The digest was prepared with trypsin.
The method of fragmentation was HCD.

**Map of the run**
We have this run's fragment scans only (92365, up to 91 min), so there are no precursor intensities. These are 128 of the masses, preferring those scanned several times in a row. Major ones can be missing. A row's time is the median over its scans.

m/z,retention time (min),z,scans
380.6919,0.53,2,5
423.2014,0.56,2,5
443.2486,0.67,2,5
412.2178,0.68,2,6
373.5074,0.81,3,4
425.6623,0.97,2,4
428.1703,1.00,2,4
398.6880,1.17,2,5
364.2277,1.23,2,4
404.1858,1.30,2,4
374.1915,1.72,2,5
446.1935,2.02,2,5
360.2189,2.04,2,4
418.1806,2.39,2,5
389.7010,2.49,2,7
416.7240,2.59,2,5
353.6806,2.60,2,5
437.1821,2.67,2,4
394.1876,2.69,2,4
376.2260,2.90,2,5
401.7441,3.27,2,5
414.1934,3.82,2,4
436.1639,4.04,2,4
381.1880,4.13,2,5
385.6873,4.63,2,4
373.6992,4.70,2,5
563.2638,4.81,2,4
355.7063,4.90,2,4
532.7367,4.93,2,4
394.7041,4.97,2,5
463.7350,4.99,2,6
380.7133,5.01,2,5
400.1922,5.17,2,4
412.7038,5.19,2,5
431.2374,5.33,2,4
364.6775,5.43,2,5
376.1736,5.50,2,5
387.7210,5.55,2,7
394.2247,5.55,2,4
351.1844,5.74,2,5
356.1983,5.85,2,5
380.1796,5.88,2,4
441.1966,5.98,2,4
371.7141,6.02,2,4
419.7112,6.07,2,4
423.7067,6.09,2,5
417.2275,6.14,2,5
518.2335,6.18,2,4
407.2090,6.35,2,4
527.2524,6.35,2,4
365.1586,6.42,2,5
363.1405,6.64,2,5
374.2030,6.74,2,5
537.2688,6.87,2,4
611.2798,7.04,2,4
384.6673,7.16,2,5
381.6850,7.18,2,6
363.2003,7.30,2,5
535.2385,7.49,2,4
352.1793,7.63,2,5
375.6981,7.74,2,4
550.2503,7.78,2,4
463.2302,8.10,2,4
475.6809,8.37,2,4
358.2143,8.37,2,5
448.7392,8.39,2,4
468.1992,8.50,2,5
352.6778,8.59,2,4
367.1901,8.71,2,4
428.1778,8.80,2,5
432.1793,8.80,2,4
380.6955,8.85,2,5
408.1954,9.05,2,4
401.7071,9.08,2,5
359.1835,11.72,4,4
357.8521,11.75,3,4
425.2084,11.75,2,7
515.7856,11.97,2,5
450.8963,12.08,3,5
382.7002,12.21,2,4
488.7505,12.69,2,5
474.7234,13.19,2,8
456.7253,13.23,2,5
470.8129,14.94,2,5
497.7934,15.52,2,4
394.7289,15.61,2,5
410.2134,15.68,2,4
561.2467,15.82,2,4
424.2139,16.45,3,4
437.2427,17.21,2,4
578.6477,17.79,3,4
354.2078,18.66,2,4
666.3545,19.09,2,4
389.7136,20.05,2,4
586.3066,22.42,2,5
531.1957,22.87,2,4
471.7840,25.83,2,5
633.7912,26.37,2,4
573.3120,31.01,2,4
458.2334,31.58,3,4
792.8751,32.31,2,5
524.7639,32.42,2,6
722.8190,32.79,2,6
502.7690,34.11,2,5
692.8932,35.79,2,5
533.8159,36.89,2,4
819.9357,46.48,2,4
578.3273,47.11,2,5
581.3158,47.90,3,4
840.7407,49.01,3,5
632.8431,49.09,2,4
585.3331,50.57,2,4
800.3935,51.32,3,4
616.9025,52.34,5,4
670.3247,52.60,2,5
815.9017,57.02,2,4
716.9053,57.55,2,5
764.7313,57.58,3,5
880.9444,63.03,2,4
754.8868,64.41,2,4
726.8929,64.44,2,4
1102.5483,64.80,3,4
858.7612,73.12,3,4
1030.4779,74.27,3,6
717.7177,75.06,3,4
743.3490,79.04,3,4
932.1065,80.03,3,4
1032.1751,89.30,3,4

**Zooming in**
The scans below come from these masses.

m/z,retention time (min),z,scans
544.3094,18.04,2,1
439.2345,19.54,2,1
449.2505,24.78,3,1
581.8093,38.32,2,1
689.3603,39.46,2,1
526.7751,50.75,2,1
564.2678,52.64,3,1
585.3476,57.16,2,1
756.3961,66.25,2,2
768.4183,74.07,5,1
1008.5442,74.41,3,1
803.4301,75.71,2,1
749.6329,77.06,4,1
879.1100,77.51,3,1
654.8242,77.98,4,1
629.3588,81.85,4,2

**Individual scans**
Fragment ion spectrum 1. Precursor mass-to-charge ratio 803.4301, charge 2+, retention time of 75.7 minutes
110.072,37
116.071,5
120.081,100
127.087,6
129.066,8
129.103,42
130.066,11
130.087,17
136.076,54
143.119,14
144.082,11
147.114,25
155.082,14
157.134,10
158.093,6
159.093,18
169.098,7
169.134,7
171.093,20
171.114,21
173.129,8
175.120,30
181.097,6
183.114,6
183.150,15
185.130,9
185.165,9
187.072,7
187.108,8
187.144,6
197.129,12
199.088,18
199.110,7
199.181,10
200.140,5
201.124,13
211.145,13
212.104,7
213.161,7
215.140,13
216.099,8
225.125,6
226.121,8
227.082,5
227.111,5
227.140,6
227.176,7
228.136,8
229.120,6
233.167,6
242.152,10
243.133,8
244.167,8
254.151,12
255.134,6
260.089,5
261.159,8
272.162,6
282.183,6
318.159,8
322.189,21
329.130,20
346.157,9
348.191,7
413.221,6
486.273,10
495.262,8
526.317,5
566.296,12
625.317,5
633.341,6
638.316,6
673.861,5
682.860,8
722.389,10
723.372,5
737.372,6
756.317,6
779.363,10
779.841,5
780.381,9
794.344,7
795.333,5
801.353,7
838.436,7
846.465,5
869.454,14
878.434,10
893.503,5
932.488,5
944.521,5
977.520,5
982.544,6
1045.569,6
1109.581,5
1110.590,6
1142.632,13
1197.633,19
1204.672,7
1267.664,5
Interpreted peaks: 120.081 [immonium F]; 129.103 [y1-H2O]; 147.114 [y1]; 171.114 [b2]; 130.087 [y1-NH3]; 143.119 [a2]; 254.151 [internal GTL-H2O]; 242.152 [b3]; 216.099 [internal GTG]; 226.121 [internal APG]; 682.860 [y13++]; 348.191 [internal TVF]; 838.436 [y7]; 638.316 [y5]; 282.183 [internal LAP]; 1110.590 [y10 isotope]; 272.162 [internal GTL]; 1267.664 [y12]; 1109.581 [y10]; 673.861 [y13-H2O++]
Best candidate: GLAPGTGTLTVFTNEK
ID confidence: 0.85

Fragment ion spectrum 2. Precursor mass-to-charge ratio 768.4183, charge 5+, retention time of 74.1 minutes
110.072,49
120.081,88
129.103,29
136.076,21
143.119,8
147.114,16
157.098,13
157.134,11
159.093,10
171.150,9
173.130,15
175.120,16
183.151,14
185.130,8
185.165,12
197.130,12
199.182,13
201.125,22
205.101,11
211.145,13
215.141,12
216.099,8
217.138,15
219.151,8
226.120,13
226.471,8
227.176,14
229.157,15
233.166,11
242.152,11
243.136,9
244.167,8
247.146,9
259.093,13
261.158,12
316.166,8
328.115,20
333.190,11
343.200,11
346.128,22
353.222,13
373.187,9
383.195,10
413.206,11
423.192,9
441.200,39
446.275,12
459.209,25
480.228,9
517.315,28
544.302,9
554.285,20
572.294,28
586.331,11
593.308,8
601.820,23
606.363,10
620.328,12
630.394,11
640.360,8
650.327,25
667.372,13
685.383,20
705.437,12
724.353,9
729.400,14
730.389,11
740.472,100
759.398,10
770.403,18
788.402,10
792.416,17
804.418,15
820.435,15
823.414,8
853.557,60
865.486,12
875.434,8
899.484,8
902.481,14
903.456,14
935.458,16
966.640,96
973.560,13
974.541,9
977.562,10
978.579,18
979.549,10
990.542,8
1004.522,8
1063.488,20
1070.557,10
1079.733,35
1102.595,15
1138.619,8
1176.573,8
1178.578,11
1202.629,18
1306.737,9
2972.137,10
Interpreted peaks: 110.072 [immonium H]; 517.315 [y5]; 459.209 [b8-NH3++]; 136.076 [immonium Y]; 1063.488 [b9]; 175.120 [y1]; 217.138 [a2]; 1102.595 [y11]; 973.560 [y10]; 446.275 [y4]; 620.328 [y12++]; 333.190 [y3]; 630.394 [y6]; 316.166 [y3-NH3]; 1176.573 [b10]
Best candidate: MIYRPDTGEILGVHILGLHAADLIHEASNAIALGTR
ID confidence: 0.90

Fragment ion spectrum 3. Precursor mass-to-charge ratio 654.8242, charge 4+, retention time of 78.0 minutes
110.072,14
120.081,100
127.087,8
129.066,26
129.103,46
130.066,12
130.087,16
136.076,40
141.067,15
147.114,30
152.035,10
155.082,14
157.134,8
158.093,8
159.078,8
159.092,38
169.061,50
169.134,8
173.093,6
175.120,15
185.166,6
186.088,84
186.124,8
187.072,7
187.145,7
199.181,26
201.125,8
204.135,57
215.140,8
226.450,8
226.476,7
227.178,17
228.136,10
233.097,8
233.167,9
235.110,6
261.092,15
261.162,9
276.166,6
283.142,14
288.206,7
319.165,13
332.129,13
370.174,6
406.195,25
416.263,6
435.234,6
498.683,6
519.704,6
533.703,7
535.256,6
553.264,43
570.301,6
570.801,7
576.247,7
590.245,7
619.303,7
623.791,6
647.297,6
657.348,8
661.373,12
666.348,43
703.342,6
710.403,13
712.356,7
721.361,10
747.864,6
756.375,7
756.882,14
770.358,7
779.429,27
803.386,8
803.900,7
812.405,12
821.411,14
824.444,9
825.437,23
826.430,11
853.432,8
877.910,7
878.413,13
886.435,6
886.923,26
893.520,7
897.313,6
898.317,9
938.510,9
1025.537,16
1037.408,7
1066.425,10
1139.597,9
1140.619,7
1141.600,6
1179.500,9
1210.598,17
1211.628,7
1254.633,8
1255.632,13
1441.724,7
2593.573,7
Interpreted peaks: no assignments
Best candidate: unassigned

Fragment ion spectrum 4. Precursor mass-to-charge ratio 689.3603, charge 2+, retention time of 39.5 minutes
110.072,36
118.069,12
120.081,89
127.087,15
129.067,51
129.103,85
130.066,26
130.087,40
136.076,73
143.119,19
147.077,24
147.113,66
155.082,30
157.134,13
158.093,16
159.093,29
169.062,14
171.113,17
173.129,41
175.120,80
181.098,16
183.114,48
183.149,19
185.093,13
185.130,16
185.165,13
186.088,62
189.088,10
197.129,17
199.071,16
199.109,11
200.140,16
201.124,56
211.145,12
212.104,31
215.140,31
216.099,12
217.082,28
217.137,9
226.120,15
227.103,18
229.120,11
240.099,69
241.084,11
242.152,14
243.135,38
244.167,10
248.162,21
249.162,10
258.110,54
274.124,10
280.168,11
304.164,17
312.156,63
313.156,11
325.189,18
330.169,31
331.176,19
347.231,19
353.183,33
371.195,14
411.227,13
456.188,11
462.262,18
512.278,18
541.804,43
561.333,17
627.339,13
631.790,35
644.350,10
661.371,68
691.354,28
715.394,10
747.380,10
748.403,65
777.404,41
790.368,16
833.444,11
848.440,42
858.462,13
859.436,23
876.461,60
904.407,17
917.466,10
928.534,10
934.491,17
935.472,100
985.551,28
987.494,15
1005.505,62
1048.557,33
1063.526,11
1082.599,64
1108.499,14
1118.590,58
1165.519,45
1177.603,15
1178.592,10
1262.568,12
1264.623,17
Interpreted peaks: 935.472 [y9]; 129.103 [y1-H2O]; 147.113 [y1]; 312.156 [b3-H2O]; 201.124 [b2]; 183.114 [b2-H2O]; 848.440 [y8]; 173.129 [a2]; 777.404 [y7]; 130.087 [y1-NH3]; 1048.557 [y10]; 330.169 [b3]; 347.231 [y3]; 512.278 [b5-H2O]; 462.262 [y4]; 1264.623 [y12]; 1177.603 [y11]; 917.466 [y9-H2O]
Best candidate: LSELSASEVDSLK
ID confidence: 0.99

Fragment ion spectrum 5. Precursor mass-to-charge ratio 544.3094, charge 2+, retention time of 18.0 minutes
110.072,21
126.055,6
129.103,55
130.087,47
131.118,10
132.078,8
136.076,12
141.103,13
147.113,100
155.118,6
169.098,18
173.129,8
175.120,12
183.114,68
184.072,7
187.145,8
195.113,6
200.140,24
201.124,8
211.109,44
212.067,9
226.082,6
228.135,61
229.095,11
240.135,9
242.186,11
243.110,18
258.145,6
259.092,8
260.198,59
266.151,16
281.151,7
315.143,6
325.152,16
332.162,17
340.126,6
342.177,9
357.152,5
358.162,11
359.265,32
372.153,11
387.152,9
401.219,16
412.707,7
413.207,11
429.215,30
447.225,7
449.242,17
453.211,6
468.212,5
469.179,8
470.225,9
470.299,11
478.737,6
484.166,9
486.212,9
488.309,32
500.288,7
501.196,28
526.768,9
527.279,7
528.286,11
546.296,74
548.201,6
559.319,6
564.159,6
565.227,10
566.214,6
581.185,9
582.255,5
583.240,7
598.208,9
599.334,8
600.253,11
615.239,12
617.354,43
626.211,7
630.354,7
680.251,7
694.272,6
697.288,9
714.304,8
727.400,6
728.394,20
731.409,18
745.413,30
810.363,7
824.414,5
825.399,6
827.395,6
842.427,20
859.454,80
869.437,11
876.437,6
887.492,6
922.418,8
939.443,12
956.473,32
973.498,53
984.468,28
Interpreted peaks: 147.113 [y1]; 183.114 [b2-H2O]; 129.103 [y1-H2O]; 130.087 [y1-NH3]; 842.427 [b10]; 731.409 [y8]; 240.135 [b3-H2O]; 173.129 [a2]; 201.124 [b2]; 630.354 [y7]; 825.399 [b10-NH3]; 887.492 [y10]; 559.319 [y6]; 258.145 [b3]; 824.414 [b10-H2O]
Best candidate: LSGVTAAGQGVK
ID confidence: 0.90

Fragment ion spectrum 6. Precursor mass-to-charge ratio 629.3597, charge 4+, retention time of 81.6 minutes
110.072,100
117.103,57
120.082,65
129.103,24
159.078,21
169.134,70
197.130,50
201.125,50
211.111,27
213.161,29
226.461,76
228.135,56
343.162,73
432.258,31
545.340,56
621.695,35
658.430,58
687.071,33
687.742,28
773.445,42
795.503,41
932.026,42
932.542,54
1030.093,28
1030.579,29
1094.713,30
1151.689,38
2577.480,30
Interpreted peaks: 110.072 [immonium H]; 343.162 [b3]; 169.134 [internal PV-CO]; 120.082 [immonium F]; 658.430 [y6]; 228.135 [b2]; 545.340 [y5]; 197.130 [internal PV]; 201.125 [internal SL]; 773.445 [y15++]; 932.026 [y18++]; 1151.689 [y11]; 621.695 [y18+++]; 687.071 [y20+++]; 432.258 [y4]; 213.161 [internal VI]; 1030.093 [y20++]; 211.111 [b2-NH3]
Best candidate: VQDLPVFGIGHSLGSVIHLLIGSR
ID confidence: 0.90

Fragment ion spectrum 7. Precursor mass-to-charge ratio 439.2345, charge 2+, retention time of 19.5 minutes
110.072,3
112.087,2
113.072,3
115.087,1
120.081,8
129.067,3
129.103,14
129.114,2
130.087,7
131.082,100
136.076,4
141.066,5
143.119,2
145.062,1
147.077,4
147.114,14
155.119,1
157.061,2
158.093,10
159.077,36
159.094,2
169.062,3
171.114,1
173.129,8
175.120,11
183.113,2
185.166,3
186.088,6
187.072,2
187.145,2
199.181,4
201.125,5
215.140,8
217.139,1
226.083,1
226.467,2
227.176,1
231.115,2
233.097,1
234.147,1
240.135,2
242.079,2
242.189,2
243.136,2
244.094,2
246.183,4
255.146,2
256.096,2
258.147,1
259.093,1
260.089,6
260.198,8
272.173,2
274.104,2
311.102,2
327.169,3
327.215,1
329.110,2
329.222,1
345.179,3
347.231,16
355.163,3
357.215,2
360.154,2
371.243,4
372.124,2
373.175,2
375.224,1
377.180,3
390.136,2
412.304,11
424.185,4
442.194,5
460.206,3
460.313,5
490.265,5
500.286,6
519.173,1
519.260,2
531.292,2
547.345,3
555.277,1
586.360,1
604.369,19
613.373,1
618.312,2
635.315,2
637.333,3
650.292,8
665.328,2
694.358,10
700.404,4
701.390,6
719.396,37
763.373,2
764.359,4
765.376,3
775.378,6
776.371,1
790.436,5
Interpreted peaks: 131.082 [a2]; 719.396 [y7]; 159.077 [b2]; 604.369 [y6]; 347.231 [y3]; 147.114 [y1]; 129.103 [y1-H2O]; 260.198 [y2]; 173.129 [internal SL-CO]; 130.087 [y1-NH3]; 260.089 [internal DGS]; 701.390 [y7-H2O]; 201.125 [internal SL]; 790.436 [y8]; 141.066 [b2-H2O]; 460.313 [y4]; 547.345 [y5]; 345.179 [internal GSLS]; 187.072 [internal AD]; 242.079 [internal DGS-H2O]; 274.104 [b3]; 244.094 [internal ADG]; 183.113 [internal SL-H2O]; 240.135 [internal GSL-H2O]; 373.175 [internal DGSL]; 242.189 [y2-H2O]; 256.096 [b3-H2O]; 329.222 [y3-H2O]; 258.147 [internal GSL]; 145.062 [internal GS]; 586.360 [y6-H2O]
Best candidate: SADGSLSLK
ID confidence: 0.70
Could also be: SADGSLSIK - 0.30
Probably mixed in: NAGFISDR [z=2] - 175.120 [y1]; 186.088 [b2]; 377.180 [y3]; 490.265 [y4]; 637.333 [y5]; 694.358 [y6]

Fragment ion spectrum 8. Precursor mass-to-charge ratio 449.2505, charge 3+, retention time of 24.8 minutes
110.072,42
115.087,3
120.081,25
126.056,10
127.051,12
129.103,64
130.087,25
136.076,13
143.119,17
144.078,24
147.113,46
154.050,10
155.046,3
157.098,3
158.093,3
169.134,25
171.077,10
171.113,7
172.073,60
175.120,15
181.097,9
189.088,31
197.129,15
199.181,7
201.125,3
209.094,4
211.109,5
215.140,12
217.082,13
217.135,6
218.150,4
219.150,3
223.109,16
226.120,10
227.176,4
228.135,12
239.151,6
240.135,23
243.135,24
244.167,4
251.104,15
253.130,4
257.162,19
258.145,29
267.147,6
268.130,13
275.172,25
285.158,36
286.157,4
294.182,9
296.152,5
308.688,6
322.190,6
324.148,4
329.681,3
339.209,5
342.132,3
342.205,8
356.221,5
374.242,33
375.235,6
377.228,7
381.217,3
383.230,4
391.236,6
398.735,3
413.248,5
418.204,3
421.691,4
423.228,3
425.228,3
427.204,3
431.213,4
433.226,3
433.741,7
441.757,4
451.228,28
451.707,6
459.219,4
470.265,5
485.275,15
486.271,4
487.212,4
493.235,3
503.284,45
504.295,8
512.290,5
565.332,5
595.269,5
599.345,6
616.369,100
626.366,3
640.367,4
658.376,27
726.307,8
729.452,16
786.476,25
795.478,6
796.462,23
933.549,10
Interpreted peaks: 129.103 [y1-H2O]; 147.113 [y1]; 189.088 [a2]; 258.145 [y2-H2O]; 658.376 [y6]; 130.087 [y1-NH3]; 120.081 [immonium F]; 786.476 [y7]; 217.082 [b2]; 933.549 [y8]; 377.228 [y10+++]; 565.332 [y10++]; 640.367 [y6-H2O]; 486.271 [b9++]
Best candidate: SEPVFKPSVVEK
ID confidence: 0.99

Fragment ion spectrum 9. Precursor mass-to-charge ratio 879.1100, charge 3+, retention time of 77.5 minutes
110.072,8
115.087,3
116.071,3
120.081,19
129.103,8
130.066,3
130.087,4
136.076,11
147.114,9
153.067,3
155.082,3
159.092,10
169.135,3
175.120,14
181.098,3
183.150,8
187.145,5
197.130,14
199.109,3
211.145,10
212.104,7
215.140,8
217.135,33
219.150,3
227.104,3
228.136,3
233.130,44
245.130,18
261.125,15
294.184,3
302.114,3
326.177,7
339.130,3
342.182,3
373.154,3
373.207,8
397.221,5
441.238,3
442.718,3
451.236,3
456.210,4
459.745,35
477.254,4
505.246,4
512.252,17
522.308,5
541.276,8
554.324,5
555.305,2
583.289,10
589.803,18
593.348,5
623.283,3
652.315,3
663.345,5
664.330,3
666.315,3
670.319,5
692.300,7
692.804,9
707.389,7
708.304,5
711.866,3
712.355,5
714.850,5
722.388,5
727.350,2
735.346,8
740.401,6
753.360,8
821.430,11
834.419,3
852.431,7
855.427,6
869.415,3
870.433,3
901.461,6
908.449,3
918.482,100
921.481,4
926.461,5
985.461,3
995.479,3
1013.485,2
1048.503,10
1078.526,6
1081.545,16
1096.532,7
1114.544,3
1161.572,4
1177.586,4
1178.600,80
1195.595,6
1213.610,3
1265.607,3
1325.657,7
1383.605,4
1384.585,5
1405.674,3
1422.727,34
Interpreted peaks: 918.482 [y8]; 1178.600 [y10]; 233.130 [internal PY-CO]; 459.745 [y8++]; 1422.727 [y12]; 217.135 [internal PF-CO]; 120.081 [immonium F]; 245.130 [internal PF]; 589.803 [y10++]; 512.252 [internal PLWD]; 1081.545 [y9]; 261.125 [internal PY]; 197.130 [b2-H2O]; 175.120 [y1]; 821.430 [y7]; 136.076 [immonium Y]; 159.092 [immonium W]; 211.145 [internal PL]; 583.289 [internal PLWDA]; 541.276 [y9++]; 183.150 [internal PL-CO]; 215.140 [b2]; 1096.532 [b10-H2O]; 707.389 [y6]; 326.177 [b3-H2O]; 212.104 [internal PN]; 1325.657 [y11]; 855.427 [b7]; 740.401 [b6]; 901.461 [y8-NH3]; 1195.595 [b11-H2O]; 593.348 [y5]; 187.145 [a2]; 670.319 [internal PLWDAS]; 663.345 [y11++]; 554.324 [b5]; 522.308 [y4]; 926.461 [b8]; 722.388 [b6-H2O]; 1161.572 [y10-NH3]; 505.246 [internal PFPY]; 1114.544 [b10]; 441.238 [b4]; 342.182 [internal PFP]; 451.236 [y8-NH3++]; 711.866 [y12++]; 995.479 [b9-H2O]; 227.104 [internal EP]; 908.449 [b8-H2O]; 199.109 [internal EP-CO]; 1213.610 [b11]; 302.114 [internal WD]; 373.154 [internal WDA]; 1013.485 [b9]
Best candidate: LTEPLWDASTVPFPYPNNATFVR
ID confidence: 0.99

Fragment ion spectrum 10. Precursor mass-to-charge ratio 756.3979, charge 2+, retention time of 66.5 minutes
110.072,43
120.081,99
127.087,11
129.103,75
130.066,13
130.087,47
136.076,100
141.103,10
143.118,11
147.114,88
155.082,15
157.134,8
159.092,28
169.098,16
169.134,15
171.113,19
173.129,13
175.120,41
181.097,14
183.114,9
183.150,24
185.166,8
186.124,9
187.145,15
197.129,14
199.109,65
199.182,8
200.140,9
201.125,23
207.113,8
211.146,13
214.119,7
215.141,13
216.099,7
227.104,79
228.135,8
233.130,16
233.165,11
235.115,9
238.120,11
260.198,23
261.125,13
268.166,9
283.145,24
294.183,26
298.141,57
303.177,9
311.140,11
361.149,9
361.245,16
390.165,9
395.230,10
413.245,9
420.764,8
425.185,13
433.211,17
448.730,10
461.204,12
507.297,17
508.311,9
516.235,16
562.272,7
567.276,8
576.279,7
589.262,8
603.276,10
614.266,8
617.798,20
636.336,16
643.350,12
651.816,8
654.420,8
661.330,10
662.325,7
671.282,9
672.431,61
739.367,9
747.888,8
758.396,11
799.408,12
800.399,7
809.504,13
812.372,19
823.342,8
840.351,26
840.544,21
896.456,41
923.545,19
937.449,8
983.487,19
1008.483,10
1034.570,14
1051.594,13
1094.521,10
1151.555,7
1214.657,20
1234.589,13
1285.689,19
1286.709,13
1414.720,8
Interpreted peaks: 136.076 [immonium Y]; 147.114 [y1]; 227.104 [b2]; 129.103 [y1-H2O]; 199.109 [a2]; 672.431 [y6]; 298.141 [b3]; 130.087 [y1-NH3]; 110.072 [immonium H]; 260.198 [y2]; 617.798 [b11-H2O++]; 1214.657 [y10]; 923.545 [y8]; 1285.689 [y11]; 433.211 [a4]; 361.245 [y3]; 187.145 [internal TL-CO]; 197.129 [internal TL-H2O]; 1034.570 [y9-NH3]; 215.141 [internal TL]; 1234.589 [b11-H2O]; 1051.594 [y9]; 461.204 [b4]; 643.350 [y11++]; 747.888 [p-NH3++]; 823.342 [b7-NH3]; 654.420 [y6-H2O]; 589.262 [b5]; 1414.720 [y12]; 567.276 [b10-H2O++]; 576.279 [b10++]; 1151.555 [b10]
Best candidate: PEAYQNHPTLTIK
ID confidence: 0.99

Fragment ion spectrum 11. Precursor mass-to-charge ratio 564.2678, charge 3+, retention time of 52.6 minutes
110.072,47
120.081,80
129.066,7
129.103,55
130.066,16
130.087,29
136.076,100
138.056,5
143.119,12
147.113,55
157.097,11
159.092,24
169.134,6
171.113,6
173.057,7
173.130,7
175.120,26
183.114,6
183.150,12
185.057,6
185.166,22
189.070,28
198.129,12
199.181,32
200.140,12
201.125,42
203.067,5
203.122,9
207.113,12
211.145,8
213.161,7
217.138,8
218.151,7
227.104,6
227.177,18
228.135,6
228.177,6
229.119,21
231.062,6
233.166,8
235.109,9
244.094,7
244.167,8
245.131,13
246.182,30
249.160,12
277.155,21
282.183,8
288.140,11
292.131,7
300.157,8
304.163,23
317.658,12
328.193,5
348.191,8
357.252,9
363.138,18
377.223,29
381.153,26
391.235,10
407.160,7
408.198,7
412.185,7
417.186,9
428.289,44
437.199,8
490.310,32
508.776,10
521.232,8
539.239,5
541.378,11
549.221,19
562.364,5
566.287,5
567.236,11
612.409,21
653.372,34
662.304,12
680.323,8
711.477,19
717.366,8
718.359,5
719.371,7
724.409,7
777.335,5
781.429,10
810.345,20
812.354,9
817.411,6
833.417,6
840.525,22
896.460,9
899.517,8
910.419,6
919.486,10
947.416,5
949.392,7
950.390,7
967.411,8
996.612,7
Interpreted peaks: 136.076 [immonium Y]; 129.103 [y1-H2O]; 147.113 [y1]; 110.072 [immonium H]; 653.372 [y5]; 490.310 [y4]; 246.182 [y2]; 377.223 [y3]; 130.087 [y1-NH3]; 381.153 [b3]; 159.092 [immonium W]; 549.221 [b4-H2O]; 662.304 [b5-H2O]; 567.236 [b4]; 781.429 [y7]; 896.460 [y8]; 680.323 [b5]; 348.191 [internal AYL]; 950.390 [b8-H2O isotope]; 408.198 [internal YLM]; 724.409 [y6]; 292.131 [internal GAY]; 407.160 [internal DGAY]; 244.094 [b2]; 949.392 [b8-H2O]; 539.239 [a4]; 777.335 [b6-H2O]
Best candidate: ENHWLDDGAYLMVK
ID confidence: 0.99
Probably mixed in: MGVEVALPLAK [z=2] - 189.070 [b2]; 218.151 [y2]; 288.140 [b3]; 428.289 [y4]; 612.409 [y6]; 711.477 [y7]; 840.525 [y8]; 996.612 [y10]

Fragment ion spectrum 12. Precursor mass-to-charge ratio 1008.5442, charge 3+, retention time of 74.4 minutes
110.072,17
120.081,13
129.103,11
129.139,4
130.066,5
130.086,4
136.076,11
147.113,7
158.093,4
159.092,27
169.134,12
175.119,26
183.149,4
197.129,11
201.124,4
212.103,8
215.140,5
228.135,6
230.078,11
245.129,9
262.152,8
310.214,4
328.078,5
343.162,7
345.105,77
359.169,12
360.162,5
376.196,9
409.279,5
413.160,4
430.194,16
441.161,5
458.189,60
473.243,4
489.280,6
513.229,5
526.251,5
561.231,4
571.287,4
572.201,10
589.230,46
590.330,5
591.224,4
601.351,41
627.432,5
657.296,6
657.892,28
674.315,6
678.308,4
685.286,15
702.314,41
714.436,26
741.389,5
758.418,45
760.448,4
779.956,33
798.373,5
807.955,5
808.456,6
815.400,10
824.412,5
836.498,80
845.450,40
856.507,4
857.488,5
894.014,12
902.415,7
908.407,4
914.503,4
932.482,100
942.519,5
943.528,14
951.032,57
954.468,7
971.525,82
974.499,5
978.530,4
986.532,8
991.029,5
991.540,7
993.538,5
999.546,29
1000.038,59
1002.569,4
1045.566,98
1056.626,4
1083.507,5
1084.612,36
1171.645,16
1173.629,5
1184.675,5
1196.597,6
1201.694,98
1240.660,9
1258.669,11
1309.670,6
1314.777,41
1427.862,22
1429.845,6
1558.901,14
Interpreted peaks: 159.092 [immonium W]; 110.072 [immonium H]; 169.134 [a2]; 136.076 [immonium Y]; 197.129 [b2]; 129.103 [y1-H2O]; 986.532 [b9-NH3]; 954.468 [y7]; 147.113 [y1]; 1196.597 [y9]; 1309.670 [y10]; 1083.507 [y8]; 409.279 [b4]; 1173.629 [b21++]; 678.308 [y5]; 130.086 [y1-NH3]; 914.503 [b17++]; 760.448 [b7]
Best candidate: VPVLVHDDKPVSESLVILEYIDETWK
ID confidence: 0.90

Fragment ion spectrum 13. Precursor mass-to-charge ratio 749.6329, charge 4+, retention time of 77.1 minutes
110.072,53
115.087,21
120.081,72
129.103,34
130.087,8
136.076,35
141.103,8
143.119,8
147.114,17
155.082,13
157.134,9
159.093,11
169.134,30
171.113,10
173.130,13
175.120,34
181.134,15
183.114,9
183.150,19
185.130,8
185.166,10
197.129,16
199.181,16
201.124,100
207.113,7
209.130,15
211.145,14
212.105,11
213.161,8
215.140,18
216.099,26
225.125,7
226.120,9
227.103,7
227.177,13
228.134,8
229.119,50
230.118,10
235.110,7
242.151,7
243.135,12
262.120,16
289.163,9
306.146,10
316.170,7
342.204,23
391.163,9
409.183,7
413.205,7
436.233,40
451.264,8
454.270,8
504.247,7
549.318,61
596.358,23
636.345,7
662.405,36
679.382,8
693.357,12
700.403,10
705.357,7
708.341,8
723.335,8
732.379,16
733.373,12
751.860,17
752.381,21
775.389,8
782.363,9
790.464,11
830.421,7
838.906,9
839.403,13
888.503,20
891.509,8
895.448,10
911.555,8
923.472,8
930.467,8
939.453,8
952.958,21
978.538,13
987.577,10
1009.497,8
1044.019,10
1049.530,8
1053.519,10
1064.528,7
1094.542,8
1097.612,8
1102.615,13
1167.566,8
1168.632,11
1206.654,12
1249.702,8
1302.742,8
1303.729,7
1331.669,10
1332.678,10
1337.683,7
Interpreted peaks: 201.124 [a2]; 120.081 [immonium F]; 549.318 [y4]; 110.072 [immonium H]; 229.119 [b2]; 436.233 [y3]; 662.405 [y5]; 175.120 [y1]; 342.204 [b3]; 752.381 [b13-H2O++]; 952.958 [b16++]; 199.181 [internal LL-CO]; 262.120 [internal FN]; 227.177 [internal LL]; 978.538 [y8]; 1206.654 [y10]; 790.464 [y6]; 895.448 [b15++]; 1044.019 [b18-H2O++]; 289.163 [y2]; 1094.542 [b19-H2O++]; 1167.566 [b20++]; 228.134 [internal NI]; 891.509 [y7]; 1009.497 [b17++]; 242.151 [internal LQ]; 1337.683 [y11]
Best candidate: DLLLMSHLQDNIQHMDISTQILFNR
ID confidence: 0.99

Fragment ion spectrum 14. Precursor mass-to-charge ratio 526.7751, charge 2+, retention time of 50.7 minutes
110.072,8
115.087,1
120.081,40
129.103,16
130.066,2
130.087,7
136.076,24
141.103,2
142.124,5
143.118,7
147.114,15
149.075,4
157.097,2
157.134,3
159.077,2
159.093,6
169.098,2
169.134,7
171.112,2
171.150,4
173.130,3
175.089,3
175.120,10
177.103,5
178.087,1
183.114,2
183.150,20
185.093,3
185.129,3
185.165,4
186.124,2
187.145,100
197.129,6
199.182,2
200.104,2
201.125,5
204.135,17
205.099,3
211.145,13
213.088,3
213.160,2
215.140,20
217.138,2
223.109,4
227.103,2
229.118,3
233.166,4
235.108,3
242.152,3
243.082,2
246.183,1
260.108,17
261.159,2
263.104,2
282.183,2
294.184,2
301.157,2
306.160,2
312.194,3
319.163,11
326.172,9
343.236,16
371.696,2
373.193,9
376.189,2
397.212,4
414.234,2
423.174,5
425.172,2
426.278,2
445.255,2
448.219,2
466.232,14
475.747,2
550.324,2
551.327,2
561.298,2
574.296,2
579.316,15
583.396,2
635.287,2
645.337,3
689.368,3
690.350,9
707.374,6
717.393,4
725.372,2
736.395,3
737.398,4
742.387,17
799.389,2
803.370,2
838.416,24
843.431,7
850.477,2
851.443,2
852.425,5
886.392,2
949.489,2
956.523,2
Interpreted peaks: 187.145 [a2]; 120.081 [immonium F]; 838.416 [y7]; 215.140 [b2]; 204.135 [y2]; 260.108 [internal MQ]; 129.103 [y1-H2O]; 147.114 [y1]; 579.316 [y5]; 466.232 [y4]; 319.163 [y3]; 690.350 [y6-NH3]; 373.193 [internal IMQ]; 130.087 [y1-NH3]; 197.129 [b2-H2O]; 707.374 [y6]; 233.166 [internal LF-CO]; 235.108 [internal FD-CO]; 242.152 [internal QL]; 689.368 [y6-H2O]; 186.124 [y2-H2O]; 263.104 [internal FD]; 376.189 [internal LFD]; 261.159 [internal LF]; 448.219 [y4-H2O]
Best candidate: TIMQLFDGK
ID confidence: 0.99

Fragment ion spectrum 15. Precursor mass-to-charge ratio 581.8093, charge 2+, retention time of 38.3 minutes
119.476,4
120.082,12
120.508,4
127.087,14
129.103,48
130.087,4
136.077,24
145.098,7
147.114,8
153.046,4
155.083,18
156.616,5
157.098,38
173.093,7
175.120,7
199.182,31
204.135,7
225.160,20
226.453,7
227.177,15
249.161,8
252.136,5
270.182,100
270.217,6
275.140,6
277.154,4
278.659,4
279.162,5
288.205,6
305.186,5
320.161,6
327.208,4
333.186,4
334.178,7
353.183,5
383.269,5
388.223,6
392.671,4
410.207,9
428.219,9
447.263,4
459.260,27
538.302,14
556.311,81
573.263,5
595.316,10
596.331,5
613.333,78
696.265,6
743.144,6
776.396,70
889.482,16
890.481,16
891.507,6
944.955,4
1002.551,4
Interpreted peaks: no assignments
Best candidate: unassigned

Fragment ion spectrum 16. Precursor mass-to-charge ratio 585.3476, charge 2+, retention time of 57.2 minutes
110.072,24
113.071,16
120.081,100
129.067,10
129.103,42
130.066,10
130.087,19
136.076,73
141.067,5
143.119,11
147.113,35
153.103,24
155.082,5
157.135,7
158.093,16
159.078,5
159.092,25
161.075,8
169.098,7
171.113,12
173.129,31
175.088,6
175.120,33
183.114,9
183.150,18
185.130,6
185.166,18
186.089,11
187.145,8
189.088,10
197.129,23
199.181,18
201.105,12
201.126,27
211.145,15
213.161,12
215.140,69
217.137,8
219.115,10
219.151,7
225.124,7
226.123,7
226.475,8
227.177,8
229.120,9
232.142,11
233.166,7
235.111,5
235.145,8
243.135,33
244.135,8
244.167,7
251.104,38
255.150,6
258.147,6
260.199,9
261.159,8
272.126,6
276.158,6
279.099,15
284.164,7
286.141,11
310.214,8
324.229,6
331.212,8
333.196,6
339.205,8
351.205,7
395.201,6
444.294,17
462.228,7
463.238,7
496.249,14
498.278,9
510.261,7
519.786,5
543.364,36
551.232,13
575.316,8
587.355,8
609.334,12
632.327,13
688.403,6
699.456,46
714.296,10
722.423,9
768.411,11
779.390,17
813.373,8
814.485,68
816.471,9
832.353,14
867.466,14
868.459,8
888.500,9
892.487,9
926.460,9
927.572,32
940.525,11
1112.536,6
Interpreted peaks: 215.140 [a2]; 814.485 [y8]; 699.456 [y7]; 543.364 [y5]; 175.120 [y1]; 243.135 [b2]; 927.572 [y9]; 444.294 [y4]; 158.093 [y1-NH3]; 609.334 [b6-H2O]; 286.141 [internal IDG]; 232.142 [y2]; 331.212 [y3]; 225.124 [b2-H2O]; 510.261 [b5-H2O]; 272.126 [internal DGV]
Best candidate: ELIDGVVLVGR
ID confidence: 0.50
Could also be: ELLDGVVLVGR - 0.50

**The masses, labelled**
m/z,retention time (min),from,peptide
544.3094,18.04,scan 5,LSGVTAAGQGVK
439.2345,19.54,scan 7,SADGSLSLK (I or L uncertain)
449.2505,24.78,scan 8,SEPVFKPSVVEK
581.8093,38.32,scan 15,unknown
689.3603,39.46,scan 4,LSELSASEVDSLK
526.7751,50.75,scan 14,TIMQLFDGK
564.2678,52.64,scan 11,ENHWLDDGAYLMVK
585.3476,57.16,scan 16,ELIDGVVLVGR (I or L uncertain)
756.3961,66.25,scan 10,PEAYQNHPTLTIK
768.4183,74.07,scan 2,MIYRPDTGEILGVHILGLHAADLIHEASNAIALGTR
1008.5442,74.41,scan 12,VPVLVHDDKPVSESLVILEYIDETWK
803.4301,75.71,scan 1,GLAPGTGTLTVFTNEK
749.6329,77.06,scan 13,DLLLMSHLQDNIQHMDISTQILFNR
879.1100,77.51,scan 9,LTEPLWDASTVPFPYPNNATFVR
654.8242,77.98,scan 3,unknown
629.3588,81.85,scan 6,VQDLPVFGIGHSLGSVIHLLIGSR